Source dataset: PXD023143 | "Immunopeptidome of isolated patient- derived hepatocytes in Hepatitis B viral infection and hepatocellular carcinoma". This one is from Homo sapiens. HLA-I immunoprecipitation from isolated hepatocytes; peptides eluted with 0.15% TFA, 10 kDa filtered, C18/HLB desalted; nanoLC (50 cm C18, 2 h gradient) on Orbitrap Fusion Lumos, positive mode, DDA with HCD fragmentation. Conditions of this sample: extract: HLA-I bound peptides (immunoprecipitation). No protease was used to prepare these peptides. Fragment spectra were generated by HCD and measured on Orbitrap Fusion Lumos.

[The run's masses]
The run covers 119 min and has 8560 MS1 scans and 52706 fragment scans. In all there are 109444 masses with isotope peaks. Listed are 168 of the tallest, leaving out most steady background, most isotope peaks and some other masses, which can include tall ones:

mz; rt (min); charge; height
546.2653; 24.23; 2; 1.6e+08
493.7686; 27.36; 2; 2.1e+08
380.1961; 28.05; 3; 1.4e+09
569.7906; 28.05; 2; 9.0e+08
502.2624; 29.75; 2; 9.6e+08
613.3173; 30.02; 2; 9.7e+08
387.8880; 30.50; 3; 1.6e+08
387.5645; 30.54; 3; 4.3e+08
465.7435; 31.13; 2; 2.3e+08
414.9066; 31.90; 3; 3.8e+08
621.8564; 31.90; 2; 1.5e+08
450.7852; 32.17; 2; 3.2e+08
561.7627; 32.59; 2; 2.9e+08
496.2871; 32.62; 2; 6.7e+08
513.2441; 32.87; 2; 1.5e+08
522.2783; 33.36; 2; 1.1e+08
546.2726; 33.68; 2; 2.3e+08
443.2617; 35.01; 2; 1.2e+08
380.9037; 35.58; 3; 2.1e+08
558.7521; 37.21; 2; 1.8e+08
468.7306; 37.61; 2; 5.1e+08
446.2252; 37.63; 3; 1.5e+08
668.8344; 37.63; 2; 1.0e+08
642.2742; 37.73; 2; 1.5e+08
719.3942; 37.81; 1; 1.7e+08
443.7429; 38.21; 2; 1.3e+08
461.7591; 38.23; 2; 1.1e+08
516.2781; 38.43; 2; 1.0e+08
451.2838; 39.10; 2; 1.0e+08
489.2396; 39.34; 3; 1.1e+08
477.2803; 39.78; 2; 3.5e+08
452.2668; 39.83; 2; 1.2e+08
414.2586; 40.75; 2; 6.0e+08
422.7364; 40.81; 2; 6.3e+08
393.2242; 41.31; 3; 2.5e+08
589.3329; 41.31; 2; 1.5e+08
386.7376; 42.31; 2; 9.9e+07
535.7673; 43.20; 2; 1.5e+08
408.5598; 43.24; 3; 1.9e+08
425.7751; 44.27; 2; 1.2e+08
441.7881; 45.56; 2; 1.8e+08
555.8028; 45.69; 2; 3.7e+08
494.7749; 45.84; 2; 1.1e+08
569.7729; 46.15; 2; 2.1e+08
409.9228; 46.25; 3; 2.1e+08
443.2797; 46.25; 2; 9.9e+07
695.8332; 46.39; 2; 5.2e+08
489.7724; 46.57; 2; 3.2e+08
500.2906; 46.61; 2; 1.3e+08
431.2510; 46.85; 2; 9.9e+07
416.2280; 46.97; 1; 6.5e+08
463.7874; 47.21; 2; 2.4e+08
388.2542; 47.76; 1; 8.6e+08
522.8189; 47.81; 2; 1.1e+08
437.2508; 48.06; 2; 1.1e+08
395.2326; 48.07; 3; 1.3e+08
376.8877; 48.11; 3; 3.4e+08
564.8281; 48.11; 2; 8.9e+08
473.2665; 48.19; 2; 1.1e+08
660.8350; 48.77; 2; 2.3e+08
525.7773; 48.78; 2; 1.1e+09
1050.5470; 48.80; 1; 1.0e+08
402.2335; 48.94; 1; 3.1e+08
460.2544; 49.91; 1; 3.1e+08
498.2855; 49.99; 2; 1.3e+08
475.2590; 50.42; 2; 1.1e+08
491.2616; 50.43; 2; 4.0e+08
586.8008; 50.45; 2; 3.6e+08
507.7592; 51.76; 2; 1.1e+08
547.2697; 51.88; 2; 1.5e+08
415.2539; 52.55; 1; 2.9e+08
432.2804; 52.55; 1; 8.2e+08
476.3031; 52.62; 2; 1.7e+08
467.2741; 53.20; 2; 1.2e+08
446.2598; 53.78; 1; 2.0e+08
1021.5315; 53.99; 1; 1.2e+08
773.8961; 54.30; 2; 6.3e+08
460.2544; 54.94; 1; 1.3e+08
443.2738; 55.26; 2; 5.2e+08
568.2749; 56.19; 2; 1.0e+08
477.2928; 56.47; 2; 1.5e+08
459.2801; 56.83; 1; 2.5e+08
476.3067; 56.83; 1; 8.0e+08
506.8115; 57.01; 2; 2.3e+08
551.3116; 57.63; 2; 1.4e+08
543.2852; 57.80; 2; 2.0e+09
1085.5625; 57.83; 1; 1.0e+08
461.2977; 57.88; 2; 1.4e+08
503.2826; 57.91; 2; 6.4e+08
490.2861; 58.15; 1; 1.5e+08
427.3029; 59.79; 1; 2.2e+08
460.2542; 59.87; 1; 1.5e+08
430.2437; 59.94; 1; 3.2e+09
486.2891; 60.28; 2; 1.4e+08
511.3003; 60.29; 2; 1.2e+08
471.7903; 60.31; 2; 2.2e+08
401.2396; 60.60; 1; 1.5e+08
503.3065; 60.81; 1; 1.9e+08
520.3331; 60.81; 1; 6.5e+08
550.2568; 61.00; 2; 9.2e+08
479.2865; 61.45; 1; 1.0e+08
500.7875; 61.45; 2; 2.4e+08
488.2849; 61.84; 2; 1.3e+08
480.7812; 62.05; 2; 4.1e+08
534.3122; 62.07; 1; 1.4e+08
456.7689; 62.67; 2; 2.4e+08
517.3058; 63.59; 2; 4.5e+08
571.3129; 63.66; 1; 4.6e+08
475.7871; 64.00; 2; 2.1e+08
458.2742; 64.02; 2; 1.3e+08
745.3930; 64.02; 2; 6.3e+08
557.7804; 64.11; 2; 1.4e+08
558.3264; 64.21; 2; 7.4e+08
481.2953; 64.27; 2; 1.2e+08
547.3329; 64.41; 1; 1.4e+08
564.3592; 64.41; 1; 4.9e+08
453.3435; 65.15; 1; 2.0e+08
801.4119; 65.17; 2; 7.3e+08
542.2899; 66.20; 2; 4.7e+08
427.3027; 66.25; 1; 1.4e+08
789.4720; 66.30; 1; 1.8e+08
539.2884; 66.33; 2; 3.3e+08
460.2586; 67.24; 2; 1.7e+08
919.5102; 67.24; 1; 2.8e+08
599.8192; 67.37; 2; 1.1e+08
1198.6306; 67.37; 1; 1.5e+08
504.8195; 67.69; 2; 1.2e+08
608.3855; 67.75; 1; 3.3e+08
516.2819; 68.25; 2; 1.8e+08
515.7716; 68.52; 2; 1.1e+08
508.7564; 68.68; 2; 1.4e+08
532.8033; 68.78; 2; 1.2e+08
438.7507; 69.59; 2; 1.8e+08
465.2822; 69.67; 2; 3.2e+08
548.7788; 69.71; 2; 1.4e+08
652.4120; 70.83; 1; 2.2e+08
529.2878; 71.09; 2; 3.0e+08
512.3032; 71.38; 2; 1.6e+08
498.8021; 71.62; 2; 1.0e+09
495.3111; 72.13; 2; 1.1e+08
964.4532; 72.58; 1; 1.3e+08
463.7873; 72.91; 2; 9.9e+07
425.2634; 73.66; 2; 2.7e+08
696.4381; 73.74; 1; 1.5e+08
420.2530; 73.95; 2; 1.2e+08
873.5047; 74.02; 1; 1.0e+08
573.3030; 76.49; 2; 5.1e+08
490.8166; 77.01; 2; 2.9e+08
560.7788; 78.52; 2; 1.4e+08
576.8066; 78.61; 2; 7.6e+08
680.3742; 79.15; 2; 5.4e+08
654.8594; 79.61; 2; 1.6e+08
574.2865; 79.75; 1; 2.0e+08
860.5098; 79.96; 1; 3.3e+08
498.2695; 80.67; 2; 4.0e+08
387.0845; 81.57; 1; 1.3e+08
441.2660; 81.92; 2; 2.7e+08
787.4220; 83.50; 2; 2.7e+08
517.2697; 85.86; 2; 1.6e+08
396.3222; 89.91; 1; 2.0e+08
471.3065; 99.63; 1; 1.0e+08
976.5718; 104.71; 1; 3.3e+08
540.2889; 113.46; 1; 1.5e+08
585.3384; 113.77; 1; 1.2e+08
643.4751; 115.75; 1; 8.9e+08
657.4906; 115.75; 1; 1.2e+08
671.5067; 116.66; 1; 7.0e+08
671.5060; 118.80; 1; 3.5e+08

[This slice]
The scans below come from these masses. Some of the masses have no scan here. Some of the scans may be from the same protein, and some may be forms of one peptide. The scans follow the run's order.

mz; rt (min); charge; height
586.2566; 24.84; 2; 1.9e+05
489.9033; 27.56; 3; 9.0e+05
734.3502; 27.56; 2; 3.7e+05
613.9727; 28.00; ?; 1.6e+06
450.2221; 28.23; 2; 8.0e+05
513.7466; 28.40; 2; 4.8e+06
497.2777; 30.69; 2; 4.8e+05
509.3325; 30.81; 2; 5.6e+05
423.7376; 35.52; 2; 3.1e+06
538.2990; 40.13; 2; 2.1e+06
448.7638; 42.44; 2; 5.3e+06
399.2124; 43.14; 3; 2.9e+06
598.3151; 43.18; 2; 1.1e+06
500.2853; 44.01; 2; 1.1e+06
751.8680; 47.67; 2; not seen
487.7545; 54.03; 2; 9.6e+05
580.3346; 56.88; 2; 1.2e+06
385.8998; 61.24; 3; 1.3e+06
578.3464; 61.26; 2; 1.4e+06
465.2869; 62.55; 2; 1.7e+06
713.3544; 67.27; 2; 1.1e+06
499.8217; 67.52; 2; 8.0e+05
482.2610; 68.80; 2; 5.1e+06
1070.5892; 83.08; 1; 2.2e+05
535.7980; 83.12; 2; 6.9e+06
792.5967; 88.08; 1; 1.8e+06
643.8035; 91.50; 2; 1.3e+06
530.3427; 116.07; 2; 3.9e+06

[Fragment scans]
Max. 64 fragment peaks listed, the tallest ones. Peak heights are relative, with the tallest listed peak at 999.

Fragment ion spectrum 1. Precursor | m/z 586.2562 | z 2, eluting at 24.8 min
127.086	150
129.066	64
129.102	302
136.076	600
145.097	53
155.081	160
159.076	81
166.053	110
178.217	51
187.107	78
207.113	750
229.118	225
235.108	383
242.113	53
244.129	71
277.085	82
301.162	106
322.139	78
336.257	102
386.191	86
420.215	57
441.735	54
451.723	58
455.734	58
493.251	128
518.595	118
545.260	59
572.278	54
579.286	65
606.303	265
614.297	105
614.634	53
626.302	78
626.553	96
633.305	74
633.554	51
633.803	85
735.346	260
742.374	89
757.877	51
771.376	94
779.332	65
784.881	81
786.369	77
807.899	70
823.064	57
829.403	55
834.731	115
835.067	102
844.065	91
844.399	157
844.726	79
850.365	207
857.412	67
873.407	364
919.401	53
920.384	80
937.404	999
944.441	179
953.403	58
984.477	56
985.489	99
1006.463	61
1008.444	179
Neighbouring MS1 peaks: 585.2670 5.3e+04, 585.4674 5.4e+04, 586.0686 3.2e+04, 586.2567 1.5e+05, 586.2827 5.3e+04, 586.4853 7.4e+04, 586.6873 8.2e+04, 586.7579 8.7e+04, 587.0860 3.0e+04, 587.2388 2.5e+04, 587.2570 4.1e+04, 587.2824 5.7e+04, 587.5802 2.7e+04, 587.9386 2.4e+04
Assignments: 166.05 y1+, 606.30 y5+, 735.35 y6+, 850.37 y7+, 937.40 y8+, 1008.44 y9+, 235.11 b2+, 322.14 b3+, 779.33 b7+, 1006.46 b9+, 277.09 y2-NH3+, 786.37 y7-CH4SO+, 873.41 y8-CH4SO+, 919.40 y8-H2O+, 920.38 y8-NH3+, 944.44 y9-CH4SO+, 207.11 a2+, 159.08 int(AS), 136.08 imm. Y
Assignment: YASDEGRVQM(+15.99) (confident, 99%)

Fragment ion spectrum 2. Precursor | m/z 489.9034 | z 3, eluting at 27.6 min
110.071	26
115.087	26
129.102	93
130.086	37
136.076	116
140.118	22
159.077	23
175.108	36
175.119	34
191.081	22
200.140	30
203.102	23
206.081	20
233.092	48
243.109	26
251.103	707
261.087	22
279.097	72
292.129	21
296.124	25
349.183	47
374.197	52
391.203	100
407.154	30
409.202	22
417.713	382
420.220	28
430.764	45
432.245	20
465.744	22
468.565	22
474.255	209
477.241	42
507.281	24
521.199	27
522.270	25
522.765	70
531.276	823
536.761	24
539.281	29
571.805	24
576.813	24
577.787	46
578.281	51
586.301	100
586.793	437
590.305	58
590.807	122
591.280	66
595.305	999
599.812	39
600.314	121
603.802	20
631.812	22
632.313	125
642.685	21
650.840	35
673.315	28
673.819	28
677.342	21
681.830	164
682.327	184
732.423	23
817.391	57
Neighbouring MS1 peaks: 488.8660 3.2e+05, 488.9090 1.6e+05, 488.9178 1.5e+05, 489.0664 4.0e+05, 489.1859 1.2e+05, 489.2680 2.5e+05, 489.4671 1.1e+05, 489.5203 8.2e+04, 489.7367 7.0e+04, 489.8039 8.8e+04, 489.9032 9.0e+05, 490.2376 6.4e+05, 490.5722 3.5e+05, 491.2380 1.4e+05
Assignments: 175.12 y1+, 349.18 y3+, 420.22 y4+, 477.24 y5+, 591.28 y6+, 374.20 y7++, 417.71 y8++, 474.26 y9++, 531.28 y10++, 595.31 y11++, 279.10 b2+, 407.15 b3+, 521.20 b4+, 817.39 y8-NH3+, 409.20 y8-NH3++, 465.74 y9-NH3++, 522.27 y10-H2O++, 522.77 y10-NH3++, 586.30 y11-H2O++, 586.79 y11-NH3++, 261.09 b2-H2O+, 251.10 a2+, 159.08 int(AS), 243.11 int(QN), 292.13 int(YQ), 136.08 imm. Y
Assignment: DYQNISRNGASSR (confident, 99%)

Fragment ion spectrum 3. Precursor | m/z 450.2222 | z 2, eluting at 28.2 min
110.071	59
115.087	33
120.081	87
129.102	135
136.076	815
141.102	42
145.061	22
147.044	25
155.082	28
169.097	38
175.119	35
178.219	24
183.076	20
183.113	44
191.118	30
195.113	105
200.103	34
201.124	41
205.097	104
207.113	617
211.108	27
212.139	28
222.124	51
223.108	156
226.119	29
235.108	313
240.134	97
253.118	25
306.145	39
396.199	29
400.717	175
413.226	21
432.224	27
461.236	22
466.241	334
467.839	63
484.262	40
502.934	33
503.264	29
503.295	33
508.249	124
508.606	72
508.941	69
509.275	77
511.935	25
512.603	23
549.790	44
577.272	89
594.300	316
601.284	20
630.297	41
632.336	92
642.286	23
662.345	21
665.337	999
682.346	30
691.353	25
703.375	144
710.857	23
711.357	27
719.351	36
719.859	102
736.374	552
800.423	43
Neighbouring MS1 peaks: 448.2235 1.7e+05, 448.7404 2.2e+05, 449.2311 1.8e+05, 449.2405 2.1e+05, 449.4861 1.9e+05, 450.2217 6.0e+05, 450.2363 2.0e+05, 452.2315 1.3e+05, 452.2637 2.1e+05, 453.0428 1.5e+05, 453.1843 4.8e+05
Assignments: 253.12 y2+, 466.24 y4+, 594.30 y5+, 665.34 y6+, 736.37 y7+, 235.11 b2+, 306.15 b3+, 577.27 y5-NH3+, 719.35 y7-NH3+, 630.30 b6-NH3+, 207.11 a2+, 200.10 int(AQ), 413.23 int(AQGR), 136.08 imm. Y
Assignment: YAAQGRAY (confident, 99%)

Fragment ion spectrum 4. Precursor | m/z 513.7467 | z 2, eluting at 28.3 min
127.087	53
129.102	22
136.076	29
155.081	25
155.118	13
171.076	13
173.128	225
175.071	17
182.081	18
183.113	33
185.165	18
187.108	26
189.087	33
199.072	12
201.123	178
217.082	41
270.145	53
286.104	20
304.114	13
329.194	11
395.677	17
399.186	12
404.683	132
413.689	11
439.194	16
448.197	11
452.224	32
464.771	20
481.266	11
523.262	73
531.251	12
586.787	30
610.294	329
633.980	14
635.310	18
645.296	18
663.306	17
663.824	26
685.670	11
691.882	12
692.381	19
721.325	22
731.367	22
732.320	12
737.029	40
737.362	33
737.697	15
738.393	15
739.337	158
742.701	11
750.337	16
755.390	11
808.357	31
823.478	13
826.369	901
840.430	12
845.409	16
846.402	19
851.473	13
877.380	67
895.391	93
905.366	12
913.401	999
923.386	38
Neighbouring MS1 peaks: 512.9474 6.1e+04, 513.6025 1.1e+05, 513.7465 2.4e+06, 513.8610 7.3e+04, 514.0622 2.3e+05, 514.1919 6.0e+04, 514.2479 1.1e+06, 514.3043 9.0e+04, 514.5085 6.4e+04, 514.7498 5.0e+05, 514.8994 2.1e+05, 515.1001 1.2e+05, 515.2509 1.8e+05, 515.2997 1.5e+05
Assignments: 182.08 y1+, 452.22 y3+, 523.26 y4+, 610.29 y5+, 739.34 y6+, 826.37 y7+, 413.69 y7++, 913.40 y8+, 201.12 b2+, 731.37 b7+, 845.41 b8+, 721.33 y6-H2O+, 808.36 y7-H2O+, 404.68 y7-H2O++, 895.39 y8-H2O+, 448.20 y8-H2O++, 183.11 b2-H2O+, 270.15 b3-H2O+, 399.19 b4-H2O+, 173.13 a2+, 175.07 int(SS), 189.09 int(SE-CO), 199.07 int(SE-H2O), 217.08 int(SE), 286.10 int(SSE-H2O), 304.11 int(SSE), 136.08 imm. Y
Assignment: ISSESARNY (confident, 99%)

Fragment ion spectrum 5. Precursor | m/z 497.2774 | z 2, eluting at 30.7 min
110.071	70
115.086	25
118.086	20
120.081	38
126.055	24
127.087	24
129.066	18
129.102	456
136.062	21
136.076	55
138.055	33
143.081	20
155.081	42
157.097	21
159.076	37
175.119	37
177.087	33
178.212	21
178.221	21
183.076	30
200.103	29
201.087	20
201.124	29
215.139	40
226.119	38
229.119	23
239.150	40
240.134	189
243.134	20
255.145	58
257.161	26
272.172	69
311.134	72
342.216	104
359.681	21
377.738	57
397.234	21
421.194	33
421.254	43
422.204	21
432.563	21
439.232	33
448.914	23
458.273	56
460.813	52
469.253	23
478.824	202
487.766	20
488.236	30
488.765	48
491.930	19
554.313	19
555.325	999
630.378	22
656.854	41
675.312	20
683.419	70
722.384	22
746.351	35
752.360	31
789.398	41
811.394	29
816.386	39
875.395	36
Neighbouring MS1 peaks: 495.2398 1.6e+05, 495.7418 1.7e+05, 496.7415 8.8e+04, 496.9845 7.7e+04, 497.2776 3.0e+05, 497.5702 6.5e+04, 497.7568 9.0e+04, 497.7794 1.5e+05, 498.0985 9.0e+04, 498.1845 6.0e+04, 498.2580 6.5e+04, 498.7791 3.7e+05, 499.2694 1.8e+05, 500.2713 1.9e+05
Assignments: 175.12 y1+, 272.17 y2+, 458.27 y4+, 555.33 y5+, 683.42 y6+, 342.22 y6++, 183.08 b2+, 311.13 b3+, 439.23 b4+, 722.38 b7+, 255.15 y2-NH3+, 397.23 y7-H2O++, 422.20 b4-NH3+, 155.08 a2+, 488.77 precursor-NH3++, 200.10 int(AQ), 257.16 int(QK)
Assignment: (-17.03)-QAQKPSVPR (confident, 99%)

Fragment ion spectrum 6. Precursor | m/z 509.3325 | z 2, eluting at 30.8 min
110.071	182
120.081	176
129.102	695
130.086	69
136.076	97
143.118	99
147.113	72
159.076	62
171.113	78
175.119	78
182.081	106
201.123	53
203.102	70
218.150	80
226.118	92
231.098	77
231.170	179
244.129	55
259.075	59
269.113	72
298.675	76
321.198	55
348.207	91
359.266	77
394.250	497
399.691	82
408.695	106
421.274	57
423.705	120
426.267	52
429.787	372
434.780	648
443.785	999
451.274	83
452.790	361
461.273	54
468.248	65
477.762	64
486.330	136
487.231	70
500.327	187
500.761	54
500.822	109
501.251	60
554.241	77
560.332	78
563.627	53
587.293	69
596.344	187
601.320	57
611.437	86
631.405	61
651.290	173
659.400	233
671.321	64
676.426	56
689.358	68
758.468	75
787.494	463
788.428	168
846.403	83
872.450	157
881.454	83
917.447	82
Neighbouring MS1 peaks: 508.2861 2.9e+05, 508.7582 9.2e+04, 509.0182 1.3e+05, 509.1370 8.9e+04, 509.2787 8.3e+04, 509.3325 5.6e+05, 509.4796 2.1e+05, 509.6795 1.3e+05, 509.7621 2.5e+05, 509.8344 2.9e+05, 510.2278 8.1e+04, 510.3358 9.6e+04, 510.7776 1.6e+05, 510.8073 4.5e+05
Assignments: 231.17 y2+, 359.27 y3+, 560.33 b4+, 659.40 b5+, 787.49 b6+, 394.25 b6++, 443.79 b7++, 321.20 b5-H2O++, 434.78 b7-H2O++, 631.41 a5+, 500.33 precursor-H2O++, 500.82 precursor-NH3++, 120.08 imm. F
Assignment: FQRKVKVI (fairly confident, 95%)

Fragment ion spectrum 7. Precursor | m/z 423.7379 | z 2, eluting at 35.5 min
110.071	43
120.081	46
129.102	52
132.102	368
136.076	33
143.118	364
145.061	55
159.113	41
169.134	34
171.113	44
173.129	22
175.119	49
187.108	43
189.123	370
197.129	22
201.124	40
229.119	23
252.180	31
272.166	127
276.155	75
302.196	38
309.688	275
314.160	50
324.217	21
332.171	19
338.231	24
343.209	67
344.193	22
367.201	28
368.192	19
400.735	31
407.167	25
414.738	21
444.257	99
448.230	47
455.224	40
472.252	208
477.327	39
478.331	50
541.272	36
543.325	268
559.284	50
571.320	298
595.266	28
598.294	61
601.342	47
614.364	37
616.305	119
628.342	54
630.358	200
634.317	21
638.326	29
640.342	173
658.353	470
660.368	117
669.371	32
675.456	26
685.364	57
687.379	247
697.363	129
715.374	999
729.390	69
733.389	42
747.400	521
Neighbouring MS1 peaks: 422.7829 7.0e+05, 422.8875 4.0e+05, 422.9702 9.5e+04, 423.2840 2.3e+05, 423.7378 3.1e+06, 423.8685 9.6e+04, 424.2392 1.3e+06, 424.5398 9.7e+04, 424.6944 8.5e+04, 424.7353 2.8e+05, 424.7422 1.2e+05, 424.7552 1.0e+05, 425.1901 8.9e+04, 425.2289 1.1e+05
Assignments: 132.10 y1+, 189.12 y2+, 276.16 y3+, 660.37 y6+, 747.40 y7+, 187.11 b2+, 343.21 b3+, 472.25 b4+, 571.32 b5+, 658.35 b6+, 715.37 b7+, 171.11 y2-H2O+, 729.39 y7-H2O+, 455.22 b4-NH3+, 640.34 b6-H2O+, 697.36 b7-H2O+, 159.11 a2+, 444.26 a4+, 543.33 a5+, 630.36 a6+, 687.38 a7+, 145.06 int(SG), 201.12 int(EV-CO), 229.12 int(EV)
Assignment: VSREVSGI (confident, 99%)

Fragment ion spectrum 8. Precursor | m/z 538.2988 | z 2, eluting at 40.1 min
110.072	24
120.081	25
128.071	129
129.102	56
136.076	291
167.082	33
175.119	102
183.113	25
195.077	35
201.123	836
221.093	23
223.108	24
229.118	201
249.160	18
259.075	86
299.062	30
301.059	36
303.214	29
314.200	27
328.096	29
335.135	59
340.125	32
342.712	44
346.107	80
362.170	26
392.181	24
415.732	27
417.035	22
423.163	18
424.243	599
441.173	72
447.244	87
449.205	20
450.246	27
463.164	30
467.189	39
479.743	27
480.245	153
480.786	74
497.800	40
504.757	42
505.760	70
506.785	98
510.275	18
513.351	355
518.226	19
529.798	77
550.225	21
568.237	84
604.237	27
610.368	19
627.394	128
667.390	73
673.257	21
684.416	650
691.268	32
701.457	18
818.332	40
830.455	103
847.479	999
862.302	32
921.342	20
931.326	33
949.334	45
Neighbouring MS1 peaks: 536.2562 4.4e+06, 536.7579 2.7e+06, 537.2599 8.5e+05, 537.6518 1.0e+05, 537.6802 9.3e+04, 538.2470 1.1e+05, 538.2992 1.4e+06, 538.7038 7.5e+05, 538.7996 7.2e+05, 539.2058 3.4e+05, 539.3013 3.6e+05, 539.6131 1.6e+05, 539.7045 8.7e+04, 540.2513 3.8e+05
Assignments: 175.12 y1+, 303.21 y2+, 513.35 y4+, 627.39 y5+, 314.20 y5++, 684.42 y6+, 342.71 y6++, 847.48 y7+, 424.24 y7++, 480.79 y8++, 229.12 b2+, 392.18 b3+, 449.21 b4+, 610.37 y5-NH3+, 667.39 y6-NH3+, 830.46 y7-NH3+, 415.73 y7-NH3++, 201.12 a2+, 221.09 int(YG), 335.14 int(YGN), 136.08 imm. Y
Assignment: DIYGNPIKR (confident, 99%)

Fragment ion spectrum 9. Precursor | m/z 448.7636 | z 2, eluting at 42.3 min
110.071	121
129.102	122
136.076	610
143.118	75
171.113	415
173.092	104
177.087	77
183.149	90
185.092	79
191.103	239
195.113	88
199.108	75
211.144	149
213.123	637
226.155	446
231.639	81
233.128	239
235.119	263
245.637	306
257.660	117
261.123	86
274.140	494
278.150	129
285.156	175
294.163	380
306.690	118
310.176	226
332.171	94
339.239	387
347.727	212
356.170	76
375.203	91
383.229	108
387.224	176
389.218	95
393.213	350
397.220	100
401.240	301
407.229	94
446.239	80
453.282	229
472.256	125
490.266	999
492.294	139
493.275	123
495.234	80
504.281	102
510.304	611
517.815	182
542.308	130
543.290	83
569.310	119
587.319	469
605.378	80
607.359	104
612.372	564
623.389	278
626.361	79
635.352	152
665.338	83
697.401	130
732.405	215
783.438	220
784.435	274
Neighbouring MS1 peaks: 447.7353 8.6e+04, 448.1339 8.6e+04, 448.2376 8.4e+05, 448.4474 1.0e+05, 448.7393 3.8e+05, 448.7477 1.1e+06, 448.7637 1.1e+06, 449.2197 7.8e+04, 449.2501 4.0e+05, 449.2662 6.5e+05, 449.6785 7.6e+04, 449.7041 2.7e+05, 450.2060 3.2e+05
Assignments: 177.09 y2+, 274.14 y3+, 387.22 y4+, 612.37 y6+, 306.69 y6++, 783.44 y8+, 171.11 b2+, 285.16 b3+, 510.30 b5+, 623.39 b6+, 492.29 b5-H2O+, 493.28 b5-NH3+, 605.38 b6-H2O+, 143.12 a2+, 339.24 int(PKL), 397.22 int(GNPK), 453.28 int(NPKL)
Assignment: IGNPKLPSA (confident, 99%)

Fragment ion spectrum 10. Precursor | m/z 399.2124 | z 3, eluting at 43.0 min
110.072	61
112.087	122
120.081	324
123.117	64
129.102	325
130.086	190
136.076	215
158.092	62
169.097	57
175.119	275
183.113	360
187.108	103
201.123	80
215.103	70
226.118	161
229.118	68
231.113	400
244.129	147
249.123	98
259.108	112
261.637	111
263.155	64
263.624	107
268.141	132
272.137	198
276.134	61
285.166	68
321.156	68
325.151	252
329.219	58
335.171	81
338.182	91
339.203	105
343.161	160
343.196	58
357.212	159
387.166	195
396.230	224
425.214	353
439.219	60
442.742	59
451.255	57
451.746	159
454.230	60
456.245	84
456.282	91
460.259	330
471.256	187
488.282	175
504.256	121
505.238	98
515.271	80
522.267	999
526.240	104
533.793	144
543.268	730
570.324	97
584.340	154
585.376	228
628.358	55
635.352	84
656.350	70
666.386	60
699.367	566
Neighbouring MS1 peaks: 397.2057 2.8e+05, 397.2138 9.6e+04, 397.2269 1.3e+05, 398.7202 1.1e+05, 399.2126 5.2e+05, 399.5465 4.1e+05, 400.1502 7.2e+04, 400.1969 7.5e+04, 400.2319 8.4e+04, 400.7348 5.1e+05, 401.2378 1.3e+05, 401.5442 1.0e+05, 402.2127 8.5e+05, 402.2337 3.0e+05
Assignments: 175.12 y1+, 338.18 y2+, 425.21 y3+, 522.27 y4+, 261.64 y4++, 635.35 y5+, 396.23 y6++, 460.26 y7++, 533.79 y8++, 158.09 y1-NH3+, 321.16 y2-NH3+, 504.26 y4-H2O+, 505.24 y4-NH3+, 451.26 y7-H2O++, 451.75 y7-NH3++, 259.11 b2-H2O+, 387.17 b3-H2O+, 543.27 b4-H2O+, 272.14 b4-H2O++, 656.35 b5-H2O+, 249.12 a2+, 276.13 int(FQ), 285.17 int(QR), 112.09 imm. R-NH3, 120.08 imm. F, 136.08 imm. Y
Assignment: EFQRLPSYR (confident, 99%)

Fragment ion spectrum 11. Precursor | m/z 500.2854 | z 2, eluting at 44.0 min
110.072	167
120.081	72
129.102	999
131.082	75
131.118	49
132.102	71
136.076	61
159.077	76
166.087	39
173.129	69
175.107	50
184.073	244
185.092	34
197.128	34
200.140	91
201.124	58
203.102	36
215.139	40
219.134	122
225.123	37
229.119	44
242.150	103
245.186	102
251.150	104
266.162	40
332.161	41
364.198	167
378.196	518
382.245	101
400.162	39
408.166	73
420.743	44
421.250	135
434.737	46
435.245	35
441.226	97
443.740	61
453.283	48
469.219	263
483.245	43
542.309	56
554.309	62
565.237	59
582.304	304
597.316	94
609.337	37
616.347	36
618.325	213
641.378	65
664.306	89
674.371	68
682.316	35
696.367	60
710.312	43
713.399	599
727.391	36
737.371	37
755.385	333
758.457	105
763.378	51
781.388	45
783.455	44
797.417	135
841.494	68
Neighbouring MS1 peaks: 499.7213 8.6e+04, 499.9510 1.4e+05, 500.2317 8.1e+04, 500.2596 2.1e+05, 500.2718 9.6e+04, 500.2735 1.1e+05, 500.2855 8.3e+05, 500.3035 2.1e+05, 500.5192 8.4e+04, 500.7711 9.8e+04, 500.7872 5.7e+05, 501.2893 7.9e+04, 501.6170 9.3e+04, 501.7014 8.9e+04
Assignments: 132.10 y1+, 245.19 y2+, 382.25 y3+, 453.28 y4+, 616.35 y5+, 713.40 y6+, 841.49 y7+, 421.25 y7++, 159.08 b2+, 618.33 b6+, 755.39 b7+, 378.20 b7++, 434.74 b8++, 737.37 b7-H2O+, 131.08 a2+, 727.39 a7+, 332.16 int(PYA), 469.22 int(PYAH), 582.30 int(PYAHI), 110.07 imm. H, 136.08 imm. Y
Assignment: SAKPYAHIL (confident, 99%)

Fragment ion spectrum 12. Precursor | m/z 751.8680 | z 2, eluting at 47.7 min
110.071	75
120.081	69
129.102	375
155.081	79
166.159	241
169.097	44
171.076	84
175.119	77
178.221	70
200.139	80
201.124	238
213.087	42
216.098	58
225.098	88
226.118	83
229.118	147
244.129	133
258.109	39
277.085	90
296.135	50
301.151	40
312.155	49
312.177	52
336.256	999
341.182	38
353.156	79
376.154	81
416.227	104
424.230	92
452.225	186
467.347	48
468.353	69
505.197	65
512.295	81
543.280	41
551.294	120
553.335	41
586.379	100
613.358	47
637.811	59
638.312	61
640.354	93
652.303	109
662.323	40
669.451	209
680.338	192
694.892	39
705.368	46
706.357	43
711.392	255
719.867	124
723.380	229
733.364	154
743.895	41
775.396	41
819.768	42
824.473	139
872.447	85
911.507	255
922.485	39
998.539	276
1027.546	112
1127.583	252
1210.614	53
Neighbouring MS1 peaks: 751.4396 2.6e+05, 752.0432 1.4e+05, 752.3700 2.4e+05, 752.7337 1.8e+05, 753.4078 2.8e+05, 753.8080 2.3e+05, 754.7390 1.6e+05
Assignments: 175.12 y1+, 312.18 y2+, 512.30 y4+, 640.35 y5+, 711.39 y6+, 824.47 y7+, 911.51 y8+, 998.54 y9+, 1127.58 y10+, 637.81 y11++, 229.12 b2+, 376.15 b3+, 505.20 b4+, 1210.61 y11-CH4SO+, 312.16 b3-CH4SO+, 201.12 a2+, 719.87 precursor-CH4SO++, 110.07 imm. H, 638.31 y11++ isotope
Assignment: DLM(+15.99)ESSIAQSIHR (confident, 99%)

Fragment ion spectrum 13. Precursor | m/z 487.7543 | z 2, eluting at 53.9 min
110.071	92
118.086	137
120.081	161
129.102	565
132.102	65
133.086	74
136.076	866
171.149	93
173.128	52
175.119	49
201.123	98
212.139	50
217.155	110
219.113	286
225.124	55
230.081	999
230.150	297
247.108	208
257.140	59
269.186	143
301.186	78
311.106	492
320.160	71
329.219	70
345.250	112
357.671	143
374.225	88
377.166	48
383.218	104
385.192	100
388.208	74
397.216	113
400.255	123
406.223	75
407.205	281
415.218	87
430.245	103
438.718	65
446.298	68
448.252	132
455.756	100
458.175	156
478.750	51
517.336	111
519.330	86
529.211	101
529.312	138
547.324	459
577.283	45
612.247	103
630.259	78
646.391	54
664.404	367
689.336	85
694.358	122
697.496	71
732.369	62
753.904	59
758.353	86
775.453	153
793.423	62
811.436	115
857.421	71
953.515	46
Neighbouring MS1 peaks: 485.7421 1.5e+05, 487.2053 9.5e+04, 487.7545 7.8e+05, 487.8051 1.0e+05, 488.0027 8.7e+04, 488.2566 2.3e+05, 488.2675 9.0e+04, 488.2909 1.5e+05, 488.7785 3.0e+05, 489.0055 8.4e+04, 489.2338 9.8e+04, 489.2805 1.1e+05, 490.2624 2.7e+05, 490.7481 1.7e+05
Assignments: 118.09 y1+, 217.16 y2+, 345.25 y3+, 446.30 y4+, 517.34 y5+, 664.40 y6+, 811.44 y7+, 406.22 y7++, 311.11 b2+, 458.18 b3+, 529.21 b4+, 630.26 b5+, 758.35 b6+, 857.42 b7+, 646.39 y6-H2O+, 793.42 y7-H2O+, 374.23 y7-CH4SO++, 397.22 y7-H2O++, 247.11 b2-CH4SO+, 612.25 b5-H2O+, 694.36 b6-CH4SO+, 455.76 precursor-CH4SO++, 478.75 precursor-H2O++, 301.19 int(ATK), 320.16 int(FAT), 329.22 int(TKV), 400.26 int(ATKV), 120.08 imm. F, 136.08 imm. Y
Assignment: YM(+15.99)FATKVV (confident, 99%)

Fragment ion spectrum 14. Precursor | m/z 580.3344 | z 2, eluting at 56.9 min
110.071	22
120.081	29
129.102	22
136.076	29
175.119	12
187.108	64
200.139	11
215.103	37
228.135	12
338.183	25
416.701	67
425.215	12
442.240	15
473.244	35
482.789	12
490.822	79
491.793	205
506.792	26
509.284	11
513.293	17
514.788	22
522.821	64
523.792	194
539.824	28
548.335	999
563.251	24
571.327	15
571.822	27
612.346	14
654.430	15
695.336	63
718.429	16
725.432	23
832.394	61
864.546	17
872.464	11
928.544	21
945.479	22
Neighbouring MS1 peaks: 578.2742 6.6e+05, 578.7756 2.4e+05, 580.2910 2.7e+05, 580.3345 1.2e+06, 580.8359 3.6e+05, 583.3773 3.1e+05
Assignments: 718.43 y6+, 522.82 y9++, 215.10 b2+, 442.24 b4+, 612.35 b6+, 725.43 b7+, 872.46 b8+, 514.79 b9++, 654.43 y6-CH4SO+, 928.54 y8-NH3+, 490.82 y9-CH4SO++, 425.22 b4-NH3+, 187.11 a2+, 548.34 precursor-CH4SO++, 571.33 precursor-H2O++, 571.82 precursor-NH3++
Assignment: DVARVALM(+15.99)RL (fairly confident, 90%)

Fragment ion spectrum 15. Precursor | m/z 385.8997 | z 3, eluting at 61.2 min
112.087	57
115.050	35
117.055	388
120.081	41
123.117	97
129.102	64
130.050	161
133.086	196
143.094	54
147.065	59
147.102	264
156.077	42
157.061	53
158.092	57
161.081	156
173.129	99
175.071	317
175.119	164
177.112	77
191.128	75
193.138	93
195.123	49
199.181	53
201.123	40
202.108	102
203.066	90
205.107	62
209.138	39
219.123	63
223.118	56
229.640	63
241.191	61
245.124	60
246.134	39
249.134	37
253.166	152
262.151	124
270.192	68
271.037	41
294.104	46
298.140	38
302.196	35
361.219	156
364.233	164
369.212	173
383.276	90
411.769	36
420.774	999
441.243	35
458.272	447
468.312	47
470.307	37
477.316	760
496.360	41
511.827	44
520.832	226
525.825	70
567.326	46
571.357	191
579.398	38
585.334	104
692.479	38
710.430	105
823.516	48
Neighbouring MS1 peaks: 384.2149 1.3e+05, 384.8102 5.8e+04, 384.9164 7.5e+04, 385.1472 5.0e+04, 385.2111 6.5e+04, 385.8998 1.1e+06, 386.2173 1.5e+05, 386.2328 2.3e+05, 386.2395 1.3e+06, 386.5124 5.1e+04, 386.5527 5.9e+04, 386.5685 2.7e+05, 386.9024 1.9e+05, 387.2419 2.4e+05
Assignments: 175.12 y1+, 262.15 y2+, 361.22 y3+, 458.27 y4+, 229.64 y4++, 571.36 y5+, 364.23 y6++, 420.77 y7++, 477.32 y8++, 520.83 y9++, 203.07 b2+, 585.33 b5+, 158.09 y1-NH3+, 245.12 y2-NH3+, 441.24 y4-NH3+, 710.43 y6-NH3+, 823.52 y7-NH3+, 411.77 y7-H2O++, 468.31 y8-H2O++, 511.83 y9-H2O++, 298.14 b3-H2O+, 567.33 b5-H2O+, 175.07 a2+, 173.13 int(SL-CO), 201.12 int(SL), 270.19 int(LR), 383.28 int(LLR), 470.31 int(SLLR), 496.36 int(LLRL), 112.09 imm. R-NH3
Assignment: DSLLRLPVSR (confident, 99%)

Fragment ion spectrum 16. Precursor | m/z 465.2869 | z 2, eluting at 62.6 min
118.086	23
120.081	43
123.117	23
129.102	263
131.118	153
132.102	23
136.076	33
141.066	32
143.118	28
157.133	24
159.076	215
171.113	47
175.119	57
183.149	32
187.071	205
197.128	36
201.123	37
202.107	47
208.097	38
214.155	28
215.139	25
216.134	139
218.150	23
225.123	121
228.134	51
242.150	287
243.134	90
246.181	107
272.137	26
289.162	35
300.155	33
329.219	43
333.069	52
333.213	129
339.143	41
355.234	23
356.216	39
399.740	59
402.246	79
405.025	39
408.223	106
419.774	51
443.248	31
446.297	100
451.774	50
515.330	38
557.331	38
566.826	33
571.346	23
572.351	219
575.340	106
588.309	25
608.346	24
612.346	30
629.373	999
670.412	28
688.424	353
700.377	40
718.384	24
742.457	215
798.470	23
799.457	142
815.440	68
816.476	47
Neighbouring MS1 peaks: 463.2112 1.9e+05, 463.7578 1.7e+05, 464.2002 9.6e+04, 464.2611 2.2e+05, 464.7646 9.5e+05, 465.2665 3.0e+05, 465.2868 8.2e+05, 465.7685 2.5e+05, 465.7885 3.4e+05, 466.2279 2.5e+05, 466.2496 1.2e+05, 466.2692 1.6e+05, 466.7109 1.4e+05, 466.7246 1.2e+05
Assignments: 118.09 y1+, 246.18 y2+, 333.21 y3+, 446.30 y4+, 575.34 y5+, 688.42 y6+, 816.48 y7+, 242.15 b2+, 355.23 b3+, 215.14 y4-NH3++, 557.33 y5-H2O+, 670.41 y6-H2O+, 798.47 y7-H2O+, 799.46 y7-NH3+, 399.74 y7-H2O++, 225.12 b2-NH3+, 214.16 a2+, 329.22 int(LSK), 356.22 int(LEL), 443.25 int(LELS)
Assignment: LQLELSKV (confident, 99%)
Probably mixed in: DALGGLLNR, 2+, precursor 464.76. Ions: 175.12 y1+, 187.07 b2+, 289.16 y2+, 300.16 b3+, 402.25 y3+, 515.33 y4+, 572.35 y5+, 629.37 y6+, 742.46 y7+

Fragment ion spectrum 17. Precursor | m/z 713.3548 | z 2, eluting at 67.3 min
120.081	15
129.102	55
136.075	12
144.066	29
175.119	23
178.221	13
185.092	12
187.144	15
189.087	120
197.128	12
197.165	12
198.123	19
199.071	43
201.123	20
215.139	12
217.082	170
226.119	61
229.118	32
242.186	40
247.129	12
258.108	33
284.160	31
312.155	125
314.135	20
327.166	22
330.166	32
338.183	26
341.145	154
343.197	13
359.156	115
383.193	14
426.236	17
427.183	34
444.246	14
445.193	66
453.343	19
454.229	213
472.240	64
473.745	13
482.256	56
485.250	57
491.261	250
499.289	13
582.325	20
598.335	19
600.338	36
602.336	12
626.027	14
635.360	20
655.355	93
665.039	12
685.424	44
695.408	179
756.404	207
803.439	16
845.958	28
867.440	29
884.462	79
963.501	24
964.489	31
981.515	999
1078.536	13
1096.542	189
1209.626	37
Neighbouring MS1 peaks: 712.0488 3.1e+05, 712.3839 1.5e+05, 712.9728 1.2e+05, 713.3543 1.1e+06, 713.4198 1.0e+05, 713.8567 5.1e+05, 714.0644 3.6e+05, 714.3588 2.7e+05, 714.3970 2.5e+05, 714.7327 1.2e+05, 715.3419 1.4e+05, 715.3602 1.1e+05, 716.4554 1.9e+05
Assignments: 175.12 y1+, 338.18 y2+, 485.25 y3+, 598.34 y4+, 655.36 y5+, 756.40 y6+, 884.46 y7+, 981.52 y8+, 491.26 y8++, 1096.54 y9+, 1209.63 y10+, 217.08 b2+, 330.17 b3+, 445.19 b4+, 867.44 y7-NH3+, 963.50 y8-H2O+, 964.49 y8-NH3+, 482.26 y8-H2O++, 1078.54 y9-H2O+, 199.07 b2-H2O+, 312.16 b3-H2O+, 427.18 b4-H2O+, 189.09 a2+, 187.14 int(TL-CO), 197.13 int(TL-H2O), 198.12 int(PQ-CO), 201.12 int(LD-CO), 215.14 int(TL), 226.12 int(PQ), 229.12 int(LD), 327.17 int(PQT), 341.15 int(DPQ), 454.23 int(LDPQ), 120.08 imm. F, 136.08 imm. Y
Assignment: DTLDPQTGLFYR (confident, 99%)

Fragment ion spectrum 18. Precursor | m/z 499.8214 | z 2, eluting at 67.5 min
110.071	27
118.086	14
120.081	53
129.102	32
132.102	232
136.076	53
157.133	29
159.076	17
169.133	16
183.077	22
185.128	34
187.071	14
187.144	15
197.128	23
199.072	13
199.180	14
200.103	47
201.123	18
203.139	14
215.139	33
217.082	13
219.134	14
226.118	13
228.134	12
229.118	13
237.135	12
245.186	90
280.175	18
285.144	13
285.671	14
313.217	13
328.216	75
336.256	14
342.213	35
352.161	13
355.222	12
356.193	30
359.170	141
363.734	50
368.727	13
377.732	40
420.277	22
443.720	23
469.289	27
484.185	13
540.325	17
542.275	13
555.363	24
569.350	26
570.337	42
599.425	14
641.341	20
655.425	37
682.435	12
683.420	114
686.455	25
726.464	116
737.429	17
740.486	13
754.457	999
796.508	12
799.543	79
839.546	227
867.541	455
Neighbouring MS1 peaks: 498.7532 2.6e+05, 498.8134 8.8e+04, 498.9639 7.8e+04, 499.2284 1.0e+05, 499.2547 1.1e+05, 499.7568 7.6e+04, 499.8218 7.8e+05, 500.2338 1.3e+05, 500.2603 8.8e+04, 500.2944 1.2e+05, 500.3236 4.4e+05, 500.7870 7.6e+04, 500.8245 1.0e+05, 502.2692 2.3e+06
Assignments: 132.10 y1+, 245.19 y2+, 686.46 y6+, 799.54 y7+, 200.10 b2+, 469.29 b4+, 570.34 b5+, 285.67 b5++, 683.42 b6+, 342.21 b6++, 754.46 b7+, 377.73 b7++, 867.54 b8+, 183.08 b2-NH3+, 737.43 b7-NH3+, 368.73 b7-H2O++, 655.43 a6+, 726.46 a7+, 839.55 a8+, 157.13 int(IA-CO), 185.13 int(IA), 187.14 int(TI-CO), 197.13 int(TI-H2O), 215.14 int(TI)
Assignment: AQIRTIAII (confident, 99%)

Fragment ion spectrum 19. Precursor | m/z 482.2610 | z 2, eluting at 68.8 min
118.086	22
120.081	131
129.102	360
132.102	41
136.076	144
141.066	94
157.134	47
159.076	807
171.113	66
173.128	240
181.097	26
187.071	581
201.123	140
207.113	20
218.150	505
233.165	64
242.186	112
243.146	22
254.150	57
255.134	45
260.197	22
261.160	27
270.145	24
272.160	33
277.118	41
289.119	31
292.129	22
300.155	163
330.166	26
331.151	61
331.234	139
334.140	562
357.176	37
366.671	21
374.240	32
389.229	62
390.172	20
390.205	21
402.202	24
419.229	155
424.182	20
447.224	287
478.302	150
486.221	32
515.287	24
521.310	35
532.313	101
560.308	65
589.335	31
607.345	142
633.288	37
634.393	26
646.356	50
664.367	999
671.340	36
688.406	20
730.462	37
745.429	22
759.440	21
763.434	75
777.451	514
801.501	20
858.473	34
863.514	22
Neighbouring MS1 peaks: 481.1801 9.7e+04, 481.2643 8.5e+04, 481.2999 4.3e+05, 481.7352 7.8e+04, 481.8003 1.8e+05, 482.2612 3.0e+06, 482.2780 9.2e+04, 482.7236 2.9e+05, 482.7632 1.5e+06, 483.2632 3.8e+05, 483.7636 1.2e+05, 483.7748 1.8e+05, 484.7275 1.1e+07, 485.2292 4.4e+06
Assignments: 218.15 y2+, 331.23 y3+, 478.30 y4+, 607.35 y5+, 664.37 y6+, 777.45 y7+, 389.23 y7++, 187.07 b2+, 300.16 b3+, 357.18 b4+, 486.22 b5+, 633.29 b6+, 201.12 y2-NH3+, 589.34 y5-H2O+, 646.36 y6-H2O+, 759.44 y7-H2O+, 159.08 a2+, 272.16 a3+, 171.11 int(LG), 233.17 int(FI-CO), 242.19 int(IK), 261.16 int(FI), 277.12 int(EF), 334.14 int(GEF), 390.21 int(EFI), 447.22 int(LGEF), 120.08 imm. F
Assignment: DALGEFIKA (confident, 99%)

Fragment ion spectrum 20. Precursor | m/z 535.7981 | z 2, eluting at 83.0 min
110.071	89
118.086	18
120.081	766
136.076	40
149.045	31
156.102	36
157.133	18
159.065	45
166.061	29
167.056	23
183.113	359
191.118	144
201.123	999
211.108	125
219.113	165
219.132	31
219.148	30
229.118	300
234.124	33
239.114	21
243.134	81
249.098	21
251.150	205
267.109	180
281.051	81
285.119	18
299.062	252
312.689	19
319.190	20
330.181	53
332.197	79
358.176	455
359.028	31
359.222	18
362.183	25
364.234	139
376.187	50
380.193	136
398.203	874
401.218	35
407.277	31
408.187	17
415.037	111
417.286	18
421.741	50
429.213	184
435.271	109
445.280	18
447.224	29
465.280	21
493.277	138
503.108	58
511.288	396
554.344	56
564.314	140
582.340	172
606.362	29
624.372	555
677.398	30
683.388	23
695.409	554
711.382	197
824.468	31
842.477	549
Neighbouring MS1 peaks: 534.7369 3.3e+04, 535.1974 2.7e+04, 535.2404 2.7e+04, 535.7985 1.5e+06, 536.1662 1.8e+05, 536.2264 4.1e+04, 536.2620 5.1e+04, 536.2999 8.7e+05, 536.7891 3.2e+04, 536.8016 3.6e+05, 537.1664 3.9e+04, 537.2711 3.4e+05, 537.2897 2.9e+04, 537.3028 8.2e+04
Assignments: 398.20 y3+, 511.29 y4+, 624.37 y5+, 312.69 y5++, 695.41 y6+, 842.48 y7+, 421.74 y7++, 229.12 b2+, 376.19 b3+, 447.22 b4+, 243.13 y2-H2O+, 380.19 y3-H2O+, 493.28 y4-H2O+, 606.36 y5-H2O+, 677.40 y6-H2O+, 824.47 y7-H2O+, 211.11 b2-H2O+, 358.18 b3-H2O+, 429.21 b4-H2O+, 201.12 a2+, 191.12 int(FA-CO), 219.11 int(FA), 239.11 int(HE-CO), 249.10 int(HE-H2O), 251.15 int(IH), 267.11 int(HE), 332.20 int(FAL), 364.23 int(LIH), 435.27 int(ALIH), 445.28 int(FALI), 110.07 imm. H, 120.08 imm. F
Assignment: EVFALIHEL (confident, 99%)

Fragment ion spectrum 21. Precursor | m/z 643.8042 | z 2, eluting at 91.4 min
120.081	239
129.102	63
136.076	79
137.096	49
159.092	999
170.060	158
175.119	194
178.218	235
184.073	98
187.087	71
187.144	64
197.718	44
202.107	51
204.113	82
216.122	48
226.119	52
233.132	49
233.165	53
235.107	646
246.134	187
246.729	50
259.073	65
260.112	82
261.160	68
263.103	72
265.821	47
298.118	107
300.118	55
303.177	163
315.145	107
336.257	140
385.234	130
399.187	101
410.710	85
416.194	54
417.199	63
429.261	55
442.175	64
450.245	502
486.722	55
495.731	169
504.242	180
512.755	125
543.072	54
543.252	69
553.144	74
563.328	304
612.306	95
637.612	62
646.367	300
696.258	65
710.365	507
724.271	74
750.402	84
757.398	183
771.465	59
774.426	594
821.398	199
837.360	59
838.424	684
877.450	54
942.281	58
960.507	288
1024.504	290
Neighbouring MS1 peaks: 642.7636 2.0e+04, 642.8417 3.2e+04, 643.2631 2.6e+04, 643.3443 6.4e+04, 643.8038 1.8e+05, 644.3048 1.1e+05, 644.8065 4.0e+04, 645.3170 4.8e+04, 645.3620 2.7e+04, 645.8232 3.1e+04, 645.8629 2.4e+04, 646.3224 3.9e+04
Assignments: 175.12 y1+, 303.18 y2+, 450.25 y3+, 563.33 y4+, 710.37 y5+, 838.42 y6+, 1024.50 y7+, 512.76 y7++, 263.10 b2+, 724.27 b5+, 837.36 b6+, 646.37 y5-CH4SO+, 774.43 y6-CH4SO+, 821.40 y6-NH3+, 960.51 y7-CH4SO+, 504.24 y7-NH3++, 235.11 a2+, 233.17 int(IF-CO), 261.16 int(IF), 315.15 int(WQ), 120.08 imm. F, 159.09 imm. W
Assignment: DFWQM(+15.99)IFQR (confident, 99%)

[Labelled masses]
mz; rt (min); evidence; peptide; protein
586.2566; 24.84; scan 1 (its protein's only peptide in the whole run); YASDEGRVQM(+15.99); PPIP5K1 (or a close relative) (rests on one peptide)
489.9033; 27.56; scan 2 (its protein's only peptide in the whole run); DYQNISRNGASSR; AOAH (rests on one peptide)
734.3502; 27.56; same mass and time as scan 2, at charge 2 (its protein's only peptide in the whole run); DYQNISRNGASSR; AOAH (rests on one peptide)
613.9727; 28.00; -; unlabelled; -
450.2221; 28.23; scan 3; YAAQGRAY; TTC28
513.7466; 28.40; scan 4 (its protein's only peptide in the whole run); ISSESARNY; MAPK14 (rests on one peptide)
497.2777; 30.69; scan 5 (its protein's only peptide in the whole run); (-17.03)-QAQKPSVPR; MAGEH1 (rests on one peptide)
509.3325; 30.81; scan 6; FQRKVKVI; PTPRC
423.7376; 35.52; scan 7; VSREVSGI; LMNA
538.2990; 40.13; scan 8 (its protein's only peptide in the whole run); DIYGNPIKR; TIMP2 (rests on one peptide)
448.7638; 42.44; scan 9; IGNPKLPSA; TTC28
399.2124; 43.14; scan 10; EFQRLPSYR; PTPRC
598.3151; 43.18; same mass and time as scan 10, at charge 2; EFQRLPSYR; PTPRC
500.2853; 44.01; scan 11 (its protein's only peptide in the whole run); SAKPYAHIL; EYA3 (rests on one peptide)
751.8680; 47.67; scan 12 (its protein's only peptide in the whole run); DLM(+15.99)ESSIAQSIHR; CADPS (or a close relative) (rests on one peptide)
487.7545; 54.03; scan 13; YM(+15.99)FATKVV; SORL1
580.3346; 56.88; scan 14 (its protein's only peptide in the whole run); DVARVALM(+15.99)RL; EDEM2 (rests on one peptide)
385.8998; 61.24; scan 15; DSLLRLPVSR; ARHGAP29
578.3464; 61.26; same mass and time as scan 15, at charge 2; DSLLRLPVSR; ARHGAP29
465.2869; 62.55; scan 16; LQLELSKV; LMNA
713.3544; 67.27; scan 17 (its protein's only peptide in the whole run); DTLDPQTGLFYR; EMSY (rests on one peptide)
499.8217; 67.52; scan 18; AQIRTIAII; ACLY
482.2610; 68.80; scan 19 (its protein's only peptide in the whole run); DALGEFIKA; DAB2IP (or a close relative) (rests on one peptide)
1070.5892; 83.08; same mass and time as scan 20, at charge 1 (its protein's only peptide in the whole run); EVFALIHEL; HMGXB3 (rests on one peptide)
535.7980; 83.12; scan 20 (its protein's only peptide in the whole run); EVFALIHEL; HMGXB3 (rests on one peptide)
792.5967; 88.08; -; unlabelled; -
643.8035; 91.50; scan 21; DFWQM(+15.99)IFQR; PTPRC
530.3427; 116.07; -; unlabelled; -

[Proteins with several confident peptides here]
- Scans 3 and 9: 2 peptides of Tetratricopeptide repeat protein 28 (TTC28, Q96AY4). These scans cover residues 510-517 and 1486-1494 of its 2481 residues.
- Scans 6, 10 and 21: 3 peptides of Receptor-type tyrosine-protein phosphatase C (PTPRC, P08575). These scans cover residues 947-955 and 1045-1058 of its 1306 residues.
- Scans 7 and 16: 2 peptides of Prelamin-A/C (LMNA, P02545). These scans cover residues 70-77 and 102-109 of its 664 residues.